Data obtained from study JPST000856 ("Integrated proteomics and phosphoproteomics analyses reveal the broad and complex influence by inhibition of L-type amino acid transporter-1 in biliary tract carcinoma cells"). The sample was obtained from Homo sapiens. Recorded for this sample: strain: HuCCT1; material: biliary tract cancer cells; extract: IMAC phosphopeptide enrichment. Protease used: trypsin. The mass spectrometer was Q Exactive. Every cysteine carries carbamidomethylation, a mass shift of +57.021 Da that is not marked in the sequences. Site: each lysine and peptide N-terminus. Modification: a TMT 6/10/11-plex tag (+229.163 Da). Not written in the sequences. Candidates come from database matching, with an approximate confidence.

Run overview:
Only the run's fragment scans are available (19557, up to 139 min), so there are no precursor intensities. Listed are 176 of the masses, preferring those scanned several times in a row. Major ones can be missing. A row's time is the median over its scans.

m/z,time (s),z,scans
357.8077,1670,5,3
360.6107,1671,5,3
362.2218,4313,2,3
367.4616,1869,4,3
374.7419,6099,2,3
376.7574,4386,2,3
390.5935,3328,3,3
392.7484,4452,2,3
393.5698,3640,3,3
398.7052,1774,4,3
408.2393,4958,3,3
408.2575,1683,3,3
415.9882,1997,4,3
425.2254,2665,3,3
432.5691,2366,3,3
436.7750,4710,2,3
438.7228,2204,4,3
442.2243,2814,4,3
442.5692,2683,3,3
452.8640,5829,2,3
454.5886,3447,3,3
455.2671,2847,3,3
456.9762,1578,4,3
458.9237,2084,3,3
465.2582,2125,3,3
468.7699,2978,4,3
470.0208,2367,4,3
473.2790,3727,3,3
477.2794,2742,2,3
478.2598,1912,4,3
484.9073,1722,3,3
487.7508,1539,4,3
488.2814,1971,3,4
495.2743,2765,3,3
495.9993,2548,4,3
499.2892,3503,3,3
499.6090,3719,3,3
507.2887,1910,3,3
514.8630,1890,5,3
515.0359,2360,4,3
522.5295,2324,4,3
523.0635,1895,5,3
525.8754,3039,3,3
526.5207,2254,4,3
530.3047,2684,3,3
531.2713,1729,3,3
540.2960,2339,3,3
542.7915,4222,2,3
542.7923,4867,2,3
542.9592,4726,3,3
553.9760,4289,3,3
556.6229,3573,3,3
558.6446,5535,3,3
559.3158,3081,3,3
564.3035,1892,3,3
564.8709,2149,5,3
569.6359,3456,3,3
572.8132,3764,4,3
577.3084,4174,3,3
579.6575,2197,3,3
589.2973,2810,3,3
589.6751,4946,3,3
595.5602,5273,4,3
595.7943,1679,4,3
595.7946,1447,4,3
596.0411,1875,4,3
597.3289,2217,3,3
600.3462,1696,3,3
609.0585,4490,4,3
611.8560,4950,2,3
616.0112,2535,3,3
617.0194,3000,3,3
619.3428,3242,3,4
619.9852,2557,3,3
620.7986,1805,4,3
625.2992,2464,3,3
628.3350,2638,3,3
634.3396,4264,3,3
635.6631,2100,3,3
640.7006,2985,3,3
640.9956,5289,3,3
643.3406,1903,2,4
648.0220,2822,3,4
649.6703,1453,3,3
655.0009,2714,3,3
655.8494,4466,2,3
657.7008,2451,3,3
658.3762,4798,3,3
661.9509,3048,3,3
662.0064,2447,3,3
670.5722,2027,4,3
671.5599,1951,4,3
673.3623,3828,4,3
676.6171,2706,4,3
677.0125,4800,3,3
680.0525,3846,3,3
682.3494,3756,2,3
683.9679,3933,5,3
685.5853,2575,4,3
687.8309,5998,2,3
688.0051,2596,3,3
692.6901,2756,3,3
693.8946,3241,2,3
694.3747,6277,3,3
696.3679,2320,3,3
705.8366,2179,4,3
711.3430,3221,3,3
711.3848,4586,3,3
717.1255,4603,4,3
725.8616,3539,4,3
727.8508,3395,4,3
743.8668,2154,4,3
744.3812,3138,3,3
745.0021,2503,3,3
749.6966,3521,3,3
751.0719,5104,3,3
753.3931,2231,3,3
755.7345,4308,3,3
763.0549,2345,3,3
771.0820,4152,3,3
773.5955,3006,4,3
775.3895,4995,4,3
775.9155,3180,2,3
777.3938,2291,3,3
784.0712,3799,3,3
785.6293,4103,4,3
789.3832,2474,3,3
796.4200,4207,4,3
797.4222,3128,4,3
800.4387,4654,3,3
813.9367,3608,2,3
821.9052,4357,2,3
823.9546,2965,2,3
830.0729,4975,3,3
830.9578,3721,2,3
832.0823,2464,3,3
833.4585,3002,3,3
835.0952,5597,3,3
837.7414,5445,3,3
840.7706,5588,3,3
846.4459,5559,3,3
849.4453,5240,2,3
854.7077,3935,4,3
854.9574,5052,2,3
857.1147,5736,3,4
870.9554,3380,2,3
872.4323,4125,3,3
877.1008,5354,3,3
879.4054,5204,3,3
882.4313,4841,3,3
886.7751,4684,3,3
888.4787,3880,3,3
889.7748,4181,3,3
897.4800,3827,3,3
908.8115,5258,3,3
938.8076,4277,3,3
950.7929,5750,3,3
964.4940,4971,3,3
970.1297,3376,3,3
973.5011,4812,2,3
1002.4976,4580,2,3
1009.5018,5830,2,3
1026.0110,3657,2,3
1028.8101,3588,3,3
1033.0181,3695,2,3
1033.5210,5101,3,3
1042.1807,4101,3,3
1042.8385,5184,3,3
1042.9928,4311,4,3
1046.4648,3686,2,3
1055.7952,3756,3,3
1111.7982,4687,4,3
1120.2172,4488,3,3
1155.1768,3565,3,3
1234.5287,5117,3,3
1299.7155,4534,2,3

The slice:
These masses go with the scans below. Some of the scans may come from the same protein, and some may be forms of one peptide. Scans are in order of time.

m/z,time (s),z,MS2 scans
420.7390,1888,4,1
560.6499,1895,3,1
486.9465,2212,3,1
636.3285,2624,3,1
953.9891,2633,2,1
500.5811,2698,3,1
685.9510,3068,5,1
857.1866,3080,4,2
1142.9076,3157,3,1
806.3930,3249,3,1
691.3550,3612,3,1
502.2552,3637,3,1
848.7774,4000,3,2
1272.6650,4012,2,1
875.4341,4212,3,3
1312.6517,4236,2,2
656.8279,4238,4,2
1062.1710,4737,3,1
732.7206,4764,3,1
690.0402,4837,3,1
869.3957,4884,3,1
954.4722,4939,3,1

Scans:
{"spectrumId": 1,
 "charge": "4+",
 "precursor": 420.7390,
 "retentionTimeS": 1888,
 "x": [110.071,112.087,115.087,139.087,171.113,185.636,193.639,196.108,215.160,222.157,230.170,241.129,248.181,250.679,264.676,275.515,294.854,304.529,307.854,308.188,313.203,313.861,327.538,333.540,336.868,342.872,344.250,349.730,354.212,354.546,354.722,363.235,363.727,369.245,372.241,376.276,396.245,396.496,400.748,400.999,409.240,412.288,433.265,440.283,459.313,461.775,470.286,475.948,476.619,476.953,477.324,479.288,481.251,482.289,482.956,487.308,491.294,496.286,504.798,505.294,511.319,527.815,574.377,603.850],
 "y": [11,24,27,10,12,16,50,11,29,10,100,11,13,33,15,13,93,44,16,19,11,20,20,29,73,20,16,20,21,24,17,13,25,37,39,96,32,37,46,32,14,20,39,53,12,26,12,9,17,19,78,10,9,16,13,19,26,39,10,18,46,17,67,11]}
Top candidate: RAAPTRGS[Phospho]PTK 90%; or RAAPT[Phospho]RGSPTK 5%
The fragments leave the site open.
Ions assigned, assuming the first:
y_1 376.276
y_2 477.324
y_3 574.377
b_1^2+ 193.639
b_3^2+ 264.676
b_4^2+ 313.203
b_5^2+ 363.727
b_6^3+ 294.854
b_7^2+ 470.286
b_7^3+ 313.861
y_2-18 459.313
y_7-98^2+ 479.288
y_8-98^2+ 527.815
b_2-17 440.283
b_3-17 511.319
b_5-18^2+ 354.722
b_6-17^2+ 433.265
b_7-17^2+ 461.775
b_8-98^2+ 504.798
b_10-98^2+ 603.850
precursor-98^4+ 396.245
immonium R-17 112.087
intact tag 230.170
precursor-98^4+ M+1 396.496

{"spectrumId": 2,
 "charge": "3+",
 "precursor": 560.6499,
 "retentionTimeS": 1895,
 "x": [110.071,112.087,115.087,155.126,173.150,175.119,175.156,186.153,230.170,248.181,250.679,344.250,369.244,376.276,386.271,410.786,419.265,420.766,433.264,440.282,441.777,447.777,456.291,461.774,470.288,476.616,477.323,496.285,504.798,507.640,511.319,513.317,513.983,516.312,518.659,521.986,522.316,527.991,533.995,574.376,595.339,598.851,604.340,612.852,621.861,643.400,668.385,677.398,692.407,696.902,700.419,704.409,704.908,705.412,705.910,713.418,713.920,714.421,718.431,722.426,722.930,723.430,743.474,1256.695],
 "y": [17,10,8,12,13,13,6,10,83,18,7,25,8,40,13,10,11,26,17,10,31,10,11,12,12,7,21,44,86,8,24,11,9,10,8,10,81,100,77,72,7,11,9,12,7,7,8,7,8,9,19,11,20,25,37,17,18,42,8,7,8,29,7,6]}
The same neutral mass as scan 1, in a different charge state and at about the same time. Shared peaks include that scan's b_7^2+, y_1, y_2 and y_3.
Top candidate: RAAPTRGS[Phospho]PTK 99%
Ions assigned:
y_1 376.276
y_2 477.323
y_3 574.376
b_1 386.271
b_6^2+ 441.777
b_7^2+ 470.288
y_4-98 643.400
y_5-98 700.419
y_10-98^2+ 598.851
b_2-17 440.282
b_3-17 511.319
b_6-17^2+ 433.264
b_7-17^2+ 461.774
b_8-98^2+ 504.798
precursor-98^3+ 527.991
immonium R-17 112.087
intact tag 230.170

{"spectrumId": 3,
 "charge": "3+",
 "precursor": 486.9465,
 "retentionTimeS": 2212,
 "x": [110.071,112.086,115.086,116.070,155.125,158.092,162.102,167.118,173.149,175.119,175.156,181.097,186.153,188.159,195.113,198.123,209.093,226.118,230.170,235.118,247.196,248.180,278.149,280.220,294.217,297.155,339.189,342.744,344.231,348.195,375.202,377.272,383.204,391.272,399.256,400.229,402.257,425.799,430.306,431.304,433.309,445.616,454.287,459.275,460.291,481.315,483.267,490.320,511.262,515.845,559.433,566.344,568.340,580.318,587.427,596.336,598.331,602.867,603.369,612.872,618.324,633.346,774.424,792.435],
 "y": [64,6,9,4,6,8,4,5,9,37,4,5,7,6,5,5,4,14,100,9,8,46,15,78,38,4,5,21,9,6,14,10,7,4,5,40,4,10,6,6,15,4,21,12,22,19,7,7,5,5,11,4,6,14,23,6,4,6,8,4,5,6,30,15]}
Top candidate: KPPPT[Phospho]PQR 85%; or another sequence or form 15%
Ions assigned:
y_1 175.119
y_3 400.229
b_1 587.427
b_1^2+ 294.217
b_2^2+ 342.744
b_3^2+ 391.272
y_1-17 158.092
y_3-17 383.204
y_4-98 483.267
y_5-98 580.318
y_6-98^2+ 339.189
y_7-98 774.424
b_5-98^2+ 481.315
a_1 559.433
precursor-98^3+ 454.287
immonium R-17 112.086
intact tag 230.170

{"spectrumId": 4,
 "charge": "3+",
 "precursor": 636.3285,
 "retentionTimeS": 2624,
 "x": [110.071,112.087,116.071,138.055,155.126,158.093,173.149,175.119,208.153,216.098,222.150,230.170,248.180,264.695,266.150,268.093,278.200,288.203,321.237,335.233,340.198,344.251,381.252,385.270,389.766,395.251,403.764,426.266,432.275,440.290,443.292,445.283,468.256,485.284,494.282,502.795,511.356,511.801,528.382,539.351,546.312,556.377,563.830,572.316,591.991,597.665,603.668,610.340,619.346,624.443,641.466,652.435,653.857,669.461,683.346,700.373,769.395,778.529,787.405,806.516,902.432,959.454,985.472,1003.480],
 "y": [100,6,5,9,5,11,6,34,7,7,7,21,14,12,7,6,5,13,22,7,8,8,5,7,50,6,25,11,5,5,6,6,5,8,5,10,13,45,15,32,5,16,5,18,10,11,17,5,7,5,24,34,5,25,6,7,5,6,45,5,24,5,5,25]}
Top candidate: RGILHTDSQS[Phospho]QSLR 50%; or RGILHTDSQSQS[Phospho]LR 45%
The fragments leave the site open.
Ions assigned, assuming the first:
y_1 175.119
y_2 288.203
b_2 443.292
b_2^2+ 222.150
b_3 556.377
b_4 669.461
b_4^2+ 335.233
b_5 806.516
b_5^2+ 403.764
b_7^2+ 511.801
b_9^2+ 619.346
y_1-17 158.093
y_4-18 485.284
y_5-98 572.316
y_6-98 700.373
y_7-98 787.405
y_8-98 902.432
y_9-98 1003.480
b_2-17 426.266
b_3-17 539.351
b_4-17 652.435
b_5-17^2+ 395.251
b_6-18^2+ 445.283
b_7-18^2+ 502.795
b_8-18^2+ 546.312
b_9-18^2+ 610.340
b_10-98^2+ 653.857
a_3 528.382
a_4 641.466
a_5 778.529
precursor-98^3+ 603.668
int(SQ) 216.098
immonium H 110.071
immonium R-17 112.087
intact tag 230.170

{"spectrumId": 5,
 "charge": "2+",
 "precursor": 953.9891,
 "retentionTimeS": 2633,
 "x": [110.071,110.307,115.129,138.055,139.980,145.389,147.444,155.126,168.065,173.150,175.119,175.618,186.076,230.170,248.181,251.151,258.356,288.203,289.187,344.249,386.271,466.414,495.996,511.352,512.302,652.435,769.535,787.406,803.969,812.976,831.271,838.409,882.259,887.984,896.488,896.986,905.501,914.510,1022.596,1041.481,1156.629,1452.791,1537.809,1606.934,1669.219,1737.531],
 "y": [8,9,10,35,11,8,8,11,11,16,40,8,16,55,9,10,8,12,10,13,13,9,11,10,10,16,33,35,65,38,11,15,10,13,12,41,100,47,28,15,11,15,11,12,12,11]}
Top candidate: RGILHTDSQSQS[Phospho]LR 35%; or RGILHTDS[Phospho]QSQSLR 35%; or RGILHTDSQS[Phospho]QSLR 15%
The fragments leave the site open.
Ions assigned, assuming the first:
y_1 175.119
y_2 288.203
b_1 386.271
b_7 1022.596
b_11 1452.791
y_7-98 787.406
b_4-17 652.435
immonium H 110.071
intact tag 230.170

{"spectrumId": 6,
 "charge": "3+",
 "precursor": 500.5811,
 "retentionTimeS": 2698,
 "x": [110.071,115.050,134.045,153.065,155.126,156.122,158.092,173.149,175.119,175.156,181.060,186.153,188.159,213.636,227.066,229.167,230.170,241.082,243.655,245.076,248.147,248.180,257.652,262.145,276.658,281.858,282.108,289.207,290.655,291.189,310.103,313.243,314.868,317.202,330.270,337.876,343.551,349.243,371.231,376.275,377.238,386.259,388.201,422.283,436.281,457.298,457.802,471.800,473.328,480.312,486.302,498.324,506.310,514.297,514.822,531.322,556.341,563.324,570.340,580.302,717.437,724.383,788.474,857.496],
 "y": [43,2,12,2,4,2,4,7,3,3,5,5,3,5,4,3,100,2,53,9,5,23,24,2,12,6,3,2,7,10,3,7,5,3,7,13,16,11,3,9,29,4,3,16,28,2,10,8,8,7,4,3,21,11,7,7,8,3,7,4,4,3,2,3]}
Top candidate: FHKAS[Phospho]QED 99%
Ions assigned:
y_1 134.045
b_1 377.238
b_2 514.297
b_2^2+ 257.652
b_3^2+ 436.281
b_4^2+ 471.800
y_2-18 245.076
b_5-98^2+ 506.310
b_6-98^2+ 570.340
a_1 349.243
a_2 486.302
immonium H 110.071
intact tag 230.170

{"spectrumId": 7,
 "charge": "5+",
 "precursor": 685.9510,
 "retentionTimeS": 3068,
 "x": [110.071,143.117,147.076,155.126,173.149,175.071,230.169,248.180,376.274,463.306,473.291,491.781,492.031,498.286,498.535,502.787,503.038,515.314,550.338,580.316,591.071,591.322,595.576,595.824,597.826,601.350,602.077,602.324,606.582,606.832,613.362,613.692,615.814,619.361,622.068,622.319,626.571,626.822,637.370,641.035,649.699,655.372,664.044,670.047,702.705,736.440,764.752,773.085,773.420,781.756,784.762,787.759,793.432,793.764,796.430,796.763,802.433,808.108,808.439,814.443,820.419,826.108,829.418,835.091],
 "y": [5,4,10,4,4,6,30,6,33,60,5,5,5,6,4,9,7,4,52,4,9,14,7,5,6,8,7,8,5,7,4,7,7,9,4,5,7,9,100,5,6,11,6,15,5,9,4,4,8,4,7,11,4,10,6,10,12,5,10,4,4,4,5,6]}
Top candidate: ERPVQSLKTSRDTS[Phospho]PSS[Phospho]GSAVSSSK 10%; or ERPVQSLKTS[Phospho]RDTS[Phospho]PSSGSAVSSSK 10%; or ERPVQSLKTSRDTS[Phospho]PS[Phospho]SGSAVSSSK 10%; or ERPVQSLKTSRDTS[Phospho]PSSGS[Phospho]AVSSSK 10%; or another sequence or form 60%
The fragments leave the site open.
Ions assigned, assuming the first:
y_1 376.274
y_2 463.306
y_3 550.338
y_4 637.370
y_5 736.440
b_2 515.314
b_12^3+ 619.361
b_2-17 498.286
int(SS-28) 147.076
int(SS) 175.071
intact tag 230.169

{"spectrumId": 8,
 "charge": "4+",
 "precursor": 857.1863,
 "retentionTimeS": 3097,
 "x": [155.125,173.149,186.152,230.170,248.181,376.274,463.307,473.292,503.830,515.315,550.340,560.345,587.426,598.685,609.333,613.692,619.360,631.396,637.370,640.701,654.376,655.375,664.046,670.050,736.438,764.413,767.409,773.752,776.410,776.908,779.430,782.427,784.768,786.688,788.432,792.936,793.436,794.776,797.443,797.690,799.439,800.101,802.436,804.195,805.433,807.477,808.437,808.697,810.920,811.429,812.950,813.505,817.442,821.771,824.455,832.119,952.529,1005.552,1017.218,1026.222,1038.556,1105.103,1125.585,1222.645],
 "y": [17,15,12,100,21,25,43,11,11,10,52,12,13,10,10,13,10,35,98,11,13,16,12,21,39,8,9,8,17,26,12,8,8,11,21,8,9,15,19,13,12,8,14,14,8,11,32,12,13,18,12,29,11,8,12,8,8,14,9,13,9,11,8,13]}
Top candidate: ERPVQS[Phospho]LKTSRDTS[Phospho]PSSGSAVSSSK 20%; or ERPVQSLKTS[Phospho]RDTS[Phospho]PSSGSAVSSSK 15%; or ERPVQSLKT[Phospho]SRDTS[Phospho]PSSGSAVSSSK 10%; or ERPVQSLKTSRDT[Phospho]S[Phospho]PSSGSAVSSSK 10%; or another sequence or form 45%
The fragments leave the site open.
Ions assigned, assuming the first:
y_1 376.274
y_2 463.307
y_3 550.340
y_4 637.370
y_5 736.438
y_6 807.477
y_9 1038.556
y_10 1125.585
y_11 1222.645
b_2 515.315
y_4-18 619.360
y_18-98^2+ 1105.103
b_10-17^2+ 824.455
intact tag 230.170

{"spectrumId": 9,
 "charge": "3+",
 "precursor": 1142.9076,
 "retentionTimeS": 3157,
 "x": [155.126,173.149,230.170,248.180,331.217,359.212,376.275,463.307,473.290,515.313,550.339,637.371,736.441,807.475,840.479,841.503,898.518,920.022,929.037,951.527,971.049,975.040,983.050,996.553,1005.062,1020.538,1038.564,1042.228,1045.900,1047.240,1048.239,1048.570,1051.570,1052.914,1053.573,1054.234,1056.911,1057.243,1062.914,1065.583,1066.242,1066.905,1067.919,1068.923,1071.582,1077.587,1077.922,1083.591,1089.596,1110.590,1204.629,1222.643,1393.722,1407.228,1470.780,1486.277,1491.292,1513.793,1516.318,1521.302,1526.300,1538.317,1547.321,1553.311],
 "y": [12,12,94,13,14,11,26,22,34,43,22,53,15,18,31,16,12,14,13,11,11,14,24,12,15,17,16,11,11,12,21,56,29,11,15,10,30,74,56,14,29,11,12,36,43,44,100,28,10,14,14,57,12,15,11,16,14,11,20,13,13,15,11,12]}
Top candidate: ERPVQS[Phospho]LKTSRDTS[Phospho]PSSGSAVSSSK via the M+1 peak 30%; or ERPVQSLKTS[Phospho]RDTS[Phospho]PSSGSAVSSSK via the M+1 peak 20%; or ERPVQSLKT[Phospho]SRDTS[Phospho]PSSGSAVSSSK via the M+1 peak 10%; or ERPVQSLKTSRDT[Phospho]S[Phospho]PSSGSAVSSSK via the M+1 peak 5%; or another sequence or form 35%
The fragments leave the site open.
Ions assigned, assuming the first:
y_1 376.275
y_2 463.307
y_3 550.339
y_4 637.371
y_5 736.441
y_6 807.475
y_8 951.527
y_9 1038.564
y_11 1222.643
b_1 359.212
b_2 515.313
y_11-18 1204.629
y_23-98^2+ 1407.228
a_1 331.217
intact tag 230.170

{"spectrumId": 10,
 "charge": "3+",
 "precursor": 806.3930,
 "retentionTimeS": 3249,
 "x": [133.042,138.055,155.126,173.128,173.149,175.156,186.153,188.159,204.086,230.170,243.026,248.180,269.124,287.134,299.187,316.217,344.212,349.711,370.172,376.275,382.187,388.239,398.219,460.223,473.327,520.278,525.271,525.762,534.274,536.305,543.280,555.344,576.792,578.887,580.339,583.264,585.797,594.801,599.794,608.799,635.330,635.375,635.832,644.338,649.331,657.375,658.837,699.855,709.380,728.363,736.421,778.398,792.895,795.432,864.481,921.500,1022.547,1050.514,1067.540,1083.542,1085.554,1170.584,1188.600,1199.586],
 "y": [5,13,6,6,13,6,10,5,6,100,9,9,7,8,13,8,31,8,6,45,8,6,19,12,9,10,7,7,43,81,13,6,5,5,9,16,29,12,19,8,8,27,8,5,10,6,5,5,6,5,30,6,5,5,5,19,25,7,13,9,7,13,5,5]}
Top candidate: NPRES[Phospho]TGNMVTGQTVCK 98%
Ions assigned:
y_1 376.275
y_2 536.305
y_3 635.375
y_4 736.421
y_5 864.481
y_6 921.500
y_7 1022.547
b_1 344.212
b_3^2+ 299.187
b_8^2+ 583.264
b_3-17 580.339
b_4-17 709.380
b_5-98 795.432
b_5-98^2+ 398.219
b_8-98 1067.540
b_8-98^2+ 534.274
b_9-98^2+ 599.794
b_10-98^2+ 649.331
b_11-98^2+ 699.855
b_12-98^2+ 728.363
a_1 316.217
int(TGQ-18) 269.124
int(TGQ) 287.134
immonium C(cam) 133.042
intact tag 230.170

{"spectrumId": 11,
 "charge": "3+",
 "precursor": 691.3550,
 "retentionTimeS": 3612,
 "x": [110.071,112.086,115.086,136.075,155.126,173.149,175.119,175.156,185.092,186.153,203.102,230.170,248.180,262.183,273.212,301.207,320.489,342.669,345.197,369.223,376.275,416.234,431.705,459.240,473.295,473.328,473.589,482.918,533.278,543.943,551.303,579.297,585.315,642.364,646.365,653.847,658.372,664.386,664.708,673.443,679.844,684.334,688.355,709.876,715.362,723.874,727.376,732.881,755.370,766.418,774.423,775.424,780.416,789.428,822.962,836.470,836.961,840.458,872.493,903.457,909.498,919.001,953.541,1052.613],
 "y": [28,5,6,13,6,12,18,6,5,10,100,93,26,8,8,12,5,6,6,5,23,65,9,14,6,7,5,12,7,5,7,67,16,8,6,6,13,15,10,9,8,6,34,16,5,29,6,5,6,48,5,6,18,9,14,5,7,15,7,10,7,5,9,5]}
Top candidate: ADYIPSHRHS[Phospho]AIIVPS 98%
Ions assigned:
y_2 203.102
b_1 301.207
b_2 416.234
b_3 579.297
b_5 789.428
b_8^2+ 585.315
b_9^2+ 653.847
y_2-18 185.092
b_10-98^2+ 688.355
b_11-98^2+ 723.874
b_12-98^2+ 780.416
b_13-98^2+ 836.961
a_1 273.212
a_3 551.303
immonium H 110.071
immonium R-17 112.086
immonium Y 136.075
intact tag 230.170

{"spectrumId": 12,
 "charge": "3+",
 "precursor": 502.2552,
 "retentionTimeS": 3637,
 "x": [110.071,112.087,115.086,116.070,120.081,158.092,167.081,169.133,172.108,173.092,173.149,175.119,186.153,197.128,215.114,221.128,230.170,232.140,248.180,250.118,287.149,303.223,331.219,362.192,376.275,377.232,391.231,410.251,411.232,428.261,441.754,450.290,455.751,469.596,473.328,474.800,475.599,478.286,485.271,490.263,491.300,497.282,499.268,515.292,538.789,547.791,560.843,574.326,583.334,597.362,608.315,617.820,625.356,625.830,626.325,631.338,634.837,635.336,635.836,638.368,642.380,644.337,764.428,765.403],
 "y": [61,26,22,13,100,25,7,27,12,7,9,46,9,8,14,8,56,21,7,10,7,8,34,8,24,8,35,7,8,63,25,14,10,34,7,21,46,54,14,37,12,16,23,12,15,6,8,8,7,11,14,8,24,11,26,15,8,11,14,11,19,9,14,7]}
Top candidate: TFFRES[Phospho]PVGR 99%
Ions assigned:
y_1 175.119
y_2 232.140
y_4 428.261
b_1 331.219
b_2 478.286
b_3 625.356
b_4^2+ 391.231
b_5^2+ 455.751
y_1-17 158.092
y_2-17 215.114
y_4-18 410.251
y_4-17 411.232
y_5-98 497.282
y_6-98 626.325
b_4-17 764.428
b_6-98^2+ 490.263
b_7-98^2+ 538.789
a_1 303.223
a_2 450.290
a_3 597.362
precursor-98^3+ 469.596
int(PV-28) 169.133
int(PV) 197.128
immonium R-17 112.087
immonium F 120.081
intact tag 230.170

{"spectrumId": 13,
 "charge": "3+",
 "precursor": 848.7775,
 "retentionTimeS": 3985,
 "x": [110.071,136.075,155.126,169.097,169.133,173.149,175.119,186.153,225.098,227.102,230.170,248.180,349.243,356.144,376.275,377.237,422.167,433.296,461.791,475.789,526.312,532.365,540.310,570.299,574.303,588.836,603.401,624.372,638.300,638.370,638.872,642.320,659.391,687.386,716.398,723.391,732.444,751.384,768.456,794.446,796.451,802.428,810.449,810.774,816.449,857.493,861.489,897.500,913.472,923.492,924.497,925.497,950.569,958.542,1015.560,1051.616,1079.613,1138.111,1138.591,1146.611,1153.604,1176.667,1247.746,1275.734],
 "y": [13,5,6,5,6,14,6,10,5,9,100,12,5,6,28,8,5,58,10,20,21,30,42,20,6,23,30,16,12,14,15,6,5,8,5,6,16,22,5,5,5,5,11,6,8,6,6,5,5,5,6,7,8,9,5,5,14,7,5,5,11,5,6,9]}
Top candidate: FSKEEPVSS[Phospho]GPEEAVGK 60%; or FSKEEPVS[Phospho]SGPEEAVGK 40%
The fragments leave the site open.
Ions assigned, assuming the first:
y_1 376.275
y_2 433.296
y_3 532.365
y_4 603.401
y_5 732.444
y_6 861.489
y_7 958.542
y_8 1015.560
b_1 377.237
b_4 950.569
b_4^2+ 475.789
b_5 1079.613
b_5^2+ 540.310
b_6 1176.667
b_6^2+ 588.836
b_7 1275.734
b_7^2+ 638.370
b_9-98^2+ 716.398
a_1 349.243
a_5 1051.616
a_7 1247.746
int(EP) 227.102
int(EEP) 356.144
intact tag 230.170
b_7^2+ M+1 638.872

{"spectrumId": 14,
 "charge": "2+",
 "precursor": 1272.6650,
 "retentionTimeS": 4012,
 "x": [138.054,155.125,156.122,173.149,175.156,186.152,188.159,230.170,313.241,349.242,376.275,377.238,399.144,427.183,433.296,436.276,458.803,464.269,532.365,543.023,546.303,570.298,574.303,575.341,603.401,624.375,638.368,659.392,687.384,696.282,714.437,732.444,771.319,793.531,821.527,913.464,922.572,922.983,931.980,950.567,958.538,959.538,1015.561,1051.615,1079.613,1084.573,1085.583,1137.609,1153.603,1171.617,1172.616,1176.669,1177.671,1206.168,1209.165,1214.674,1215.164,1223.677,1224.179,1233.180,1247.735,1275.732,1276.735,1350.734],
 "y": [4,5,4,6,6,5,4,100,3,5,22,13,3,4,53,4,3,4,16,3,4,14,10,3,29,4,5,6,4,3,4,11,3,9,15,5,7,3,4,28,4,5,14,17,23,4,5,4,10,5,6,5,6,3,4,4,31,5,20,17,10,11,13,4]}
Top candidate: FSKEEPVSS[Phospho]GPEEAVGK 90%; or FSKEEPVS[Phospho]SGPEEAVGK 5%
The fragments leave the site open.
Ions assigned, assuming the first:
y_1 376.275
y_2 433.296
y_3 532.365
y_4 603.401
y_5 732.444
y_7 958.538
y_8 1015.561
b_1 377.238
b_2 464.269
b_3 821.527
b_4 950.567
b_5 1079.613
b_6 1176.669
b_7 1275.732
y_5-18 714.437
y_9-98 1084.573
y_10-98 1171.617
a_1 349.242
a_2 436.276
a_3 793.531
a_4 922.572
a_5 1051.615
a_7 1247.735
precursor-98^2+ 1223.677
int(PEEA) 427.183
intact tag 230.170
y_7 M+1 959.538
y_9-98 M+1 1085.583
y_10-98 M+1 1172.616
b_6 M+1 1177.671
b_7 M+1 1276.735

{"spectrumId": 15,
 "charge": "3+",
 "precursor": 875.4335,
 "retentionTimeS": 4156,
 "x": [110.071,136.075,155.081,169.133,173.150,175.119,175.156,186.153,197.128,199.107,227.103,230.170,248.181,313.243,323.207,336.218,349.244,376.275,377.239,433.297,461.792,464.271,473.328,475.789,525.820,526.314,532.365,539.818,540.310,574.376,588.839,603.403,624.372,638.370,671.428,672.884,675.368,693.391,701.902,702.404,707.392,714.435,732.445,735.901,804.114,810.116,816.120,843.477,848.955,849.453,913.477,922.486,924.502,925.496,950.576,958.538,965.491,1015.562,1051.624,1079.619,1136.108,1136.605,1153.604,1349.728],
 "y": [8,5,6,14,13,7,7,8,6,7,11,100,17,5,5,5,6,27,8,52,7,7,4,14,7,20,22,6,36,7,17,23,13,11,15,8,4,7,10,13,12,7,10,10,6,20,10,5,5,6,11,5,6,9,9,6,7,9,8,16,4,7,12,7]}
Against scan 14, the neutral mass is about 79.96 Da heavier. Recurring here: that scan's b_5, y_1, y_2, y_3, y_4, y_5, y_7 and y_8.
Top candidate: FSKEEPVS[Phospho]S[Phospho]GPEEAVGK 99%
Ions assigned:
y_1 376.275
y_2 433.297
y_3 532.365
y_4 603.403
y_5 732.445
y_7 958.538
y_8 1015.562
b_1 377.239
b_2 464.271
b_4 950.576
b_4^2+ 475.789
b_5 1079.619
b_5^2+ 540.310
b_6^2+ 588.839
b_7^2+ 638.370
y_5-18 714.435
y_6-18 843.477
b_8-98^2+ 672.884
a_1 349.244
a_5 1051.624
intact tag 230.170

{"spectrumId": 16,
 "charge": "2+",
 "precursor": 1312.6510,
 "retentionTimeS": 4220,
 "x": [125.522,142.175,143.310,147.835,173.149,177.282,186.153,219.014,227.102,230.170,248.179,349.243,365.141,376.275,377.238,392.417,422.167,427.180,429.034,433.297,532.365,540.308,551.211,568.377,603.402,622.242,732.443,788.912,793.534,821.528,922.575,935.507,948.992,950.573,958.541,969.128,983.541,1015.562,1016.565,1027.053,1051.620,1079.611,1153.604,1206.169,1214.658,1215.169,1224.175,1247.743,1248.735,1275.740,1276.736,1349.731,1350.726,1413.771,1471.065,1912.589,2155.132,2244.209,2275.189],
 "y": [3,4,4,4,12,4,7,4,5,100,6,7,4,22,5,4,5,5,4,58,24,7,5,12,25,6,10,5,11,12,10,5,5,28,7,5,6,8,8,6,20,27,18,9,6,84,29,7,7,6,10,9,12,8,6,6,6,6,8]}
Same neutral mass as scan 15, at another charge. Recurring here: that scan's b_5, y_1, y_2, y_3, y_4, y_5, y_7 and y_8.
Top candidate: FSKEEPVS[Phospho]S[Phospho]GPEEAVGK 99%
Ions assigned:
y_1 376.275
y_2 433.297
y_3 532.365
y_4 603.402
y_5 732.443
y_7 958.541
y_8 1015.562
b_1 377.238
b_3 821.528
b_4 950.573
b_5 1079.611
b_7 1275.740
a_1 349.243
a_3 793.534
a_4 922.575
a_5 1051.620
a_7 1247.743
int(PEEA) 427.180
intact tag 230.170
y_8 M+1 1016.565
b_7 M+1 1276.736

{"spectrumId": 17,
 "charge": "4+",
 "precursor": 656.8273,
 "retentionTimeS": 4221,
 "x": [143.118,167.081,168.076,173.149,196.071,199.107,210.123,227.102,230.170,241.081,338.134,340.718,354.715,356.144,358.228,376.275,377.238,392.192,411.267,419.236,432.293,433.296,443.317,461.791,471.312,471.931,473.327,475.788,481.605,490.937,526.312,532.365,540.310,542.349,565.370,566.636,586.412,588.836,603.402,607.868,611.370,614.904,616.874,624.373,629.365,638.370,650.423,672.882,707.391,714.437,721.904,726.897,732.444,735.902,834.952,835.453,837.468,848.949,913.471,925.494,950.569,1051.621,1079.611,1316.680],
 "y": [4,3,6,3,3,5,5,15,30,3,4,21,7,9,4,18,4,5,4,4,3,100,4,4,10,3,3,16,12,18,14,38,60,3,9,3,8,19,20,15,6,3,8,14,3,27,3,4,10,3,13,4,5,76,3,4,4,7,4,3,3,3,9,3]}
Same neutral mass as scan 15, in a different charge state. Shared peaks include that scan's b_5^2+, b_6^2+, b_7^2+, y_1, y_2, y_3, y_4 and y_5.
Top candidate: FSKEEPVS[Phospho]S[Phospho]GPEEAVGK 99%
Ions assigned:
y_1 376.275
y_2 433.296
y_3 532.365
y_4 603.402
y_5 732.444
b_1 377.238
b_3^2+ 411.267
b_4 950.569
b_4^2+ 475.788
b_5 1079.611
b_5^2+ 540.310
b_6^2+ 588.836
b_7^2+ 638.370
y_5-18 714.437
b_7-18^2+ 629.365
b_8-98^2+ 672.882
a_5 1051.621
int(EP-28) 199.107
int(EP) 227.102
int(EEP-18) 338.134
int(EEP) 356.144
intact tag 230.170

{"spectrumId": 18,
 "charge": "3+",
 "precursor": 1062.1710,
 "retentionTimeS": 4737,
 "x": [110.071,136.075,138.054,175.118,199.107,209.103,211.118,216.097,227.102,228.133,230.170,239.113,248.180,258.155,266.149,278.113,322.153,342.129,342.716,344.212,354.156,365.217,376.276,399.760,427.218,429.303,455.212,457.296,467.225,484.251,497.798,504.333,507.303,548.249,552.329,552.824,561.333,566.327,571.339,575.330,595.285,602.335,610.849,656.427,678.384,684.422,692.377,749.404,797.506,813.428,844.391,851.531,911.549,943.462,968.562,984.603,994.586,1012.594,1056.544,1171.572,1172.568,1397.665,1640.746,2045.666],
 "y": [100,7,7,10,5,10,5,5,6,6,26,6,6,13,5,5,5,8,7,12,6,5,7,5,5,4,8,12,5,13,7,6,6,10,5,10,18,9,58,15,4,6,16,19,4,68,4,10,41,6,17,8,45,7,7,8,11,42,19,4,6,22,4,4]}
Top candidate: NLNIINTHAYNQPEDLVY[Phospho]SQPEM[Oxidation]R 70%; or NLNIINTHAYNQPEDLVYS[Phospho]QPEM[Oxidation]R 30%
The fragments leave the site open.
Ions assigned, assuming the first:
y_1 175.118
y_2 322.153
y_4 548.249
b_1 344.212
b_2 457.296
b_3 571.339
b_4 684.422
b_5 797.506
b_6 911.549
b_7 1012.594
b_8^2+ 575.330
b_9^2+ 610.849
b_10^2+ 692.377
b_11^2+ 749.404
b_12^2+ 813.428
y_2-64 258.155
y_4-64 484.251
b_7-18 994.586
b_8-18^2+ 566.327
b_9-17^2+ 602.335
a_2 429.303
a_4 656.427
a_7 984.603
int(PE-28) 199.107
int(HA) 209.103
int(TH-28) 211.118
int(NT) 216.097
int(PE) 227.102
int(LN) 228.133
int(TH) 239.113
int(YN) 278.113
int(PED) 342.129
int(PEDL) 455.212
immonium H 110.071
immonium Y 136.075
intact tag 230.170

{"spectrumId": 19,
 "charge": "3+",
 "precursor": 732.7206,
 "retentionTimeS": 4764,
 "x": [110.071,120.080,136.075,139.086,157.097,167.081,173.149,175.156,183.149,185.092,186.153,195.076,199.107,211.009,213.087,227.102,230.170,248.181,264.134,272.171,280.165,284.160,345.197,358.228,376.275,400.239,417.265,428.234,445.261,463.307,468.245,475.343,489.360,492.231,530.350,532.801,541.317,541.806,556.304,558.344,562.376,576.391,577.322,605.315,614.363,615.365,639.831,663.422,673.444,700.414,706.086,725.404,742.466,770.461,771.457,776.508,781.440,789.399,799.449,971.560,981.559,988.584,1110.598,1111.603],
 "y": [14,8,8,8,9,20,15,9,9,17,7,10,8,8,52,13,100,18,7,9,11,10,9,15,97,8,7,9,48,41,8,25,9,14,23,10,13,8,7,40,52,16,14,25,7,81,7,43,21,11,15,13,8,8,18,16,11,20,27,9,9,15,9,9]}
Top candidate: GASLGPSIS[Phospho]EPDLTSVK 95%
Ions assigned:
y_1 376.275
y_2 475.343
y_3 562.376
y_4 663.422
y_5 776.508
y_7 988.584
b_2 358.228
b_3 445.261
b_4 558.344
b_5 615.365
b_7 799.449
y_7-17 971.560
b_7-18 781.440
b_9-98 981.559
b_10-98 1110.598
a_3 417.265
a_4 530.350
a_7 771.457
int(PS-28) 157.097
int(PS-18) 167.081
int(PS) 185.092
int(EP-28) 199.107
int(PD) 213.087
int(EP) 227.102
intact tag 230.170
b_10-98 M+1 1111.603

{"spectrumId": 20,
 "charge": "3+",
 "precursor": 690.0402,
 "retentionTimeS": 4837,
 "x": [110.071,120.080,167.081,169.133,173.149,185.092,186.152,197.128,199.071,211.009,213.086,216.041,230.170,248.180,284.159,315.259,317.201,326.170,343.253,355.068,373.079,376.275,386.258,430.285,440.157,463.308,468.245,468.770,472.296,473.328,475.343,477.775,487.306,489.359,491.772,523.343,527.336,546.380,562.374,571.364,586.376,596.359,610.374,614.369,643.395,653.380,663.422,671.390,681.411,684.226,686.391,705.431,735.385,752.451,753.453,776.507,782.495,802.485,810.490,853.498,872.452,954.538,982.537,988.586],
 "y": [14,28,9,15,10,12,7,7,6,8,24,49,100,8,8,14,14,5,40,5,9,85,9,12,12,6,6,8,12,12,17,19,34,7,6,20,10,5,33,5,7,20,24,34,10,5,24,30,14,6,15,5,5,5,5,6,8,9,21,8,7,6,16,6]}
Compared with scan 19, this peptide measures about 128.04 Da lighter. Shared peaks include that scan's y_1, y_2, y_3, y_4, y_5 and y_7.
Top candidate: SLGPSIS[Phospho]EPDLTSVK 95%
Ions assigned:
y_1 376.275
y_2 475.343
y_3 562.374
y_4 663.422
y_5 776.507
y_7 988.586
b_1 317.201
b_2 430.285
b_3 487.306
b_5 671.390
b_5-18 653.380
b_7-98 853.498
b_8-98 982.537
a_5 643.395
int(PDL) 326.170
intact tag 230.170

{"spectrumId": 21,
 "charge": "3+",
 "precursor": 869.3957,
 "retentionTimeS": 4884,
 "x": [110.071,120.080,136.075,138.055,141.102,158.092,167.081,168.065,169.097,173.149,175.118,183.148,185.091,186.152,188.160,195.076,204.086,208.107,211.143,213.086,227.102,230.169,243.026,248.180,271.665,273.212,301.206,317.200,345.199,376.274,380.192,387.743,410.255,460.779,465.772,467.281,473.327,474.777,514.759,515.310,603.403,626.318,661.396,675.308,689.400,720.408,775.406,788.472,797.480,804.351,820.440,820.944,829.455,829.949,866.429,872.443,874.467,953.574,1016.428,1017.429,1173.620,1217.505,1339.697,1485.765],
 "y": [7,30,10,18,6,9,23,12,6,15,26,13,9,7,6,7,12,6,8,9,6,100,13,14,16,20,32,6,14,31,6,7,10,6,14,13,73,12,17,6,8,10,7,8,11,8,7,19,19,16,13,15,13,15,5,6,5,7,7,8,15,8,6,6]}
Top candidate: RSS[Phospho]FLQVFNNSPDESSYYR via the M+1 peak 45%; or RS[Phospho]SFLQVFNNSPDESSYYR via the M+1 peak 25%; or RSS[Phospho]FLQVFN[Deamidated]NSPDESSYYR 25%
Ions assigned, assuming the first:
y_1 175.118
y_5 675.308
y_6 804.351
y_8 1016.428
y_10 1217.505
b_6^2+ 514.759
y_1-17 158.092
b_3-98^2+ 271.665
b_4-98^2+ 345.199
b_6-98^2+ 465.772
immonium F 120.080
immonium Y 136.075
intact tag 230.169
y_8 M+1 1017.429

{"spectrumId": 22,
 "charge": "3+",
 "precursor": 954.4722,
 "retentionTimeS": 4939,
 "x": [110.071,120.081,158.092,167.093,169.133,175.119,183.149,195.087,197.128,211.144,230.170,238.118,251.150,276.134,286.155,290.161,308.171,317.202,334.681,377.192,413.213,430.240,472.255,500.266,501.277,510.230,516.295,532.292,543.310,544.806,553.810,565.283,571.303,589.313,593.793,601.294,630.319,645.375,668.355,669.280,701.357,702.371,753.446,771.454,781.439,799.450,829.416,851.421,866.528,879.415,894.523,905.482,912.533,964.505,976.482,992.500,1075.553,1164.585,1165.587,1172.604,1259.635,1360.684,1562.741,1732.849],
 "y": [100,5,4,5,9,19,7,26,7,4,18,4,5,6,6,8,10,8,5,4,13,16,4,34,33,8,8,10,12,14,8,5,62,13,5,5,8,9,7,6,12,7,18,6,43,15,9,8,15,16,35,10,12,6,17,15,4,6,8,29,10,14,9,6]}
Top candidate: SNS[Phospho]APLIHGLSDTSPVFQAEAPSAR 90%; or S[Phospho]NSAPLIHGLSDTSPVFQAEAPSAR 10%
The fragments leave the site open.
Ions assigned, assuming the first:
y_1 175.119
y_4 430.240
y_5 501.277
y_6 630.319
y_7 701.357
y_8 829.416
y_9 976.482
y_10 1075.553
y_11 1172.604
y_12 1259.635
y_13 1360.684
y_15 1562.741
y_17 1732.849
b_1 317.202
b_4 669.280
b_6 879.415
b_7 992.500
b_8^2+ 565.283
b_9^2+ 593.793
y_1-17 158.092
y_4-17 413.213
b_3-98 500.266
b_4-98 571.303
b_5-98 668.355
b_6-98 781.439
b_7-98 894.523
b_8-98^2+ 516.295
b_9-98^2+ 544.806
b_12-98^2+ 702.371
a_6 851.421
a_7 964.505
int(HG-28) 167.093
int(PV-28) 169.133
int(PL-28) 183.149
int(HG) 195.087
int(PV) 197.128
int(PL) 211.144
int(IH) 251.150
int(FQ) 276.134
int(IHG) 308.171
int(PVFQ) 472.255
immonium H 110.071
immonium F 120.081
intact tag 230.170

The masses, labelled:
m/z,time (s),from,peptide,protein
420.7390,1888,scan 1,RAAPTRGS[Phospho]PTK (site uncertain),ZZZ3
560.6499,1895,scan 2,RAAPTRGS[Phospho]PTK,ZZZ3
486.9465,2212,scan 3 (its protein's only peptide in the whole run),KPPPT[Phospho]PQR,RAPH1 (rests on one peptide)
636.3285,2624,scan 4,RGILHTDSQS[Phospho]QSLR (site uncertain),PTPN14
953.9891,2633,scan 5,RGILHTDSQSQS[Phospho]LR (site uncertain),PTPN14
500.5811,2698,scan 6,FHKAS[Phospho]QED,NOP56
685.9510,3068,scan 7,ERPVQSLKTSRDTS[Phospho]PSS[Phospho]GSAVSSSK (only a guess),"PPHLN1, if the peptide is right"
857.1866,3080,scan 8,ERPVQS[Phospho]LKTSRDTS[Phospho]PSSGSAVSSSK (only a guess),"PPHLN1, if the peptide is right"
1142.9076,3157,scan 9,ERPVQS[Phospho]LKTSRDTS[Phospho]PSSGSAVSSSK via the M+1 peak (only a guess),"PPHLN1, if the peptide is right"
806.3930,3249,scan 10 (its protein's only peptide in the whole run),NPRES[Phospho]TGNMVTGQTVCK,NCAPD2 (rests on one peptide)
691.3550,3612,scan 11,ADYIPSHRHS[Phospho]AIIVPS,PTPN14
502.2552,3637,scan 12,TFFRES[Phospho]PVGR,PPHLN1
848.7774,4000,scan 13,FSKEEPVSS[Phospho]GPEEAVGK (site uncertain),NOP56
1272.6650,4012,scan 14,FSKEEPVSS[Phospho]GPEEAVGK (site uncertain),NOP56
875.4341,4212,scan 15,FSKEEPVS[Phospho]S[Phospho]GPEEAVGK,NOP56
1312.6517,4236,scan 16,FSKEEPVS[Phospho]S[Phospho]GPEEAVGK,NOP56
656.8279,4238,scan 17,FSKEEPVS[Phospho]S[Phospho]GPEEAVGK,NOP56
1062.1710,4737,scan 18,NLNIINTHAYNQPEDLVY[Phospho]SQPEM[Oxidation]R (site uncertain),PTPN14
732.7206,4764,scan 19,GASLGPSIS[Phospho]EPDLTSVK,PTPN14
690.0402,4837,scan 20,SLGPSIS[Phospho]EPDLTSVK,PTPN14
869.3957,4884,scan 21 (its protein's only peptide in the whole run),RSS[Phospho]FLQVFNNSPDESSYYR via the M+1 peak (modification uncertain),SEC23A (rests on one peptide)
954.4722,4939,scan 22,SNS[Phospho]APLIHGLSDTSPVFQAEAPSAR (site uncertain),PABIR1

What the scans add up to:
- Scans 4, 5, 11, 18, 19 and 20: 5 peptides of Tyrosine-protein phosphatase non-receptor type 14 (PTPN14, Q15678). These scans cover residues 423-438, 454-491 and 801-817 of its 1187 residues.
- Scans 6, 13, 14, 15, 16 and 17: 2 peptides of Nucleolar protein 56 (NOP56, O00567). These scans cover residues 562-578 and 587-594 of its 594 residues.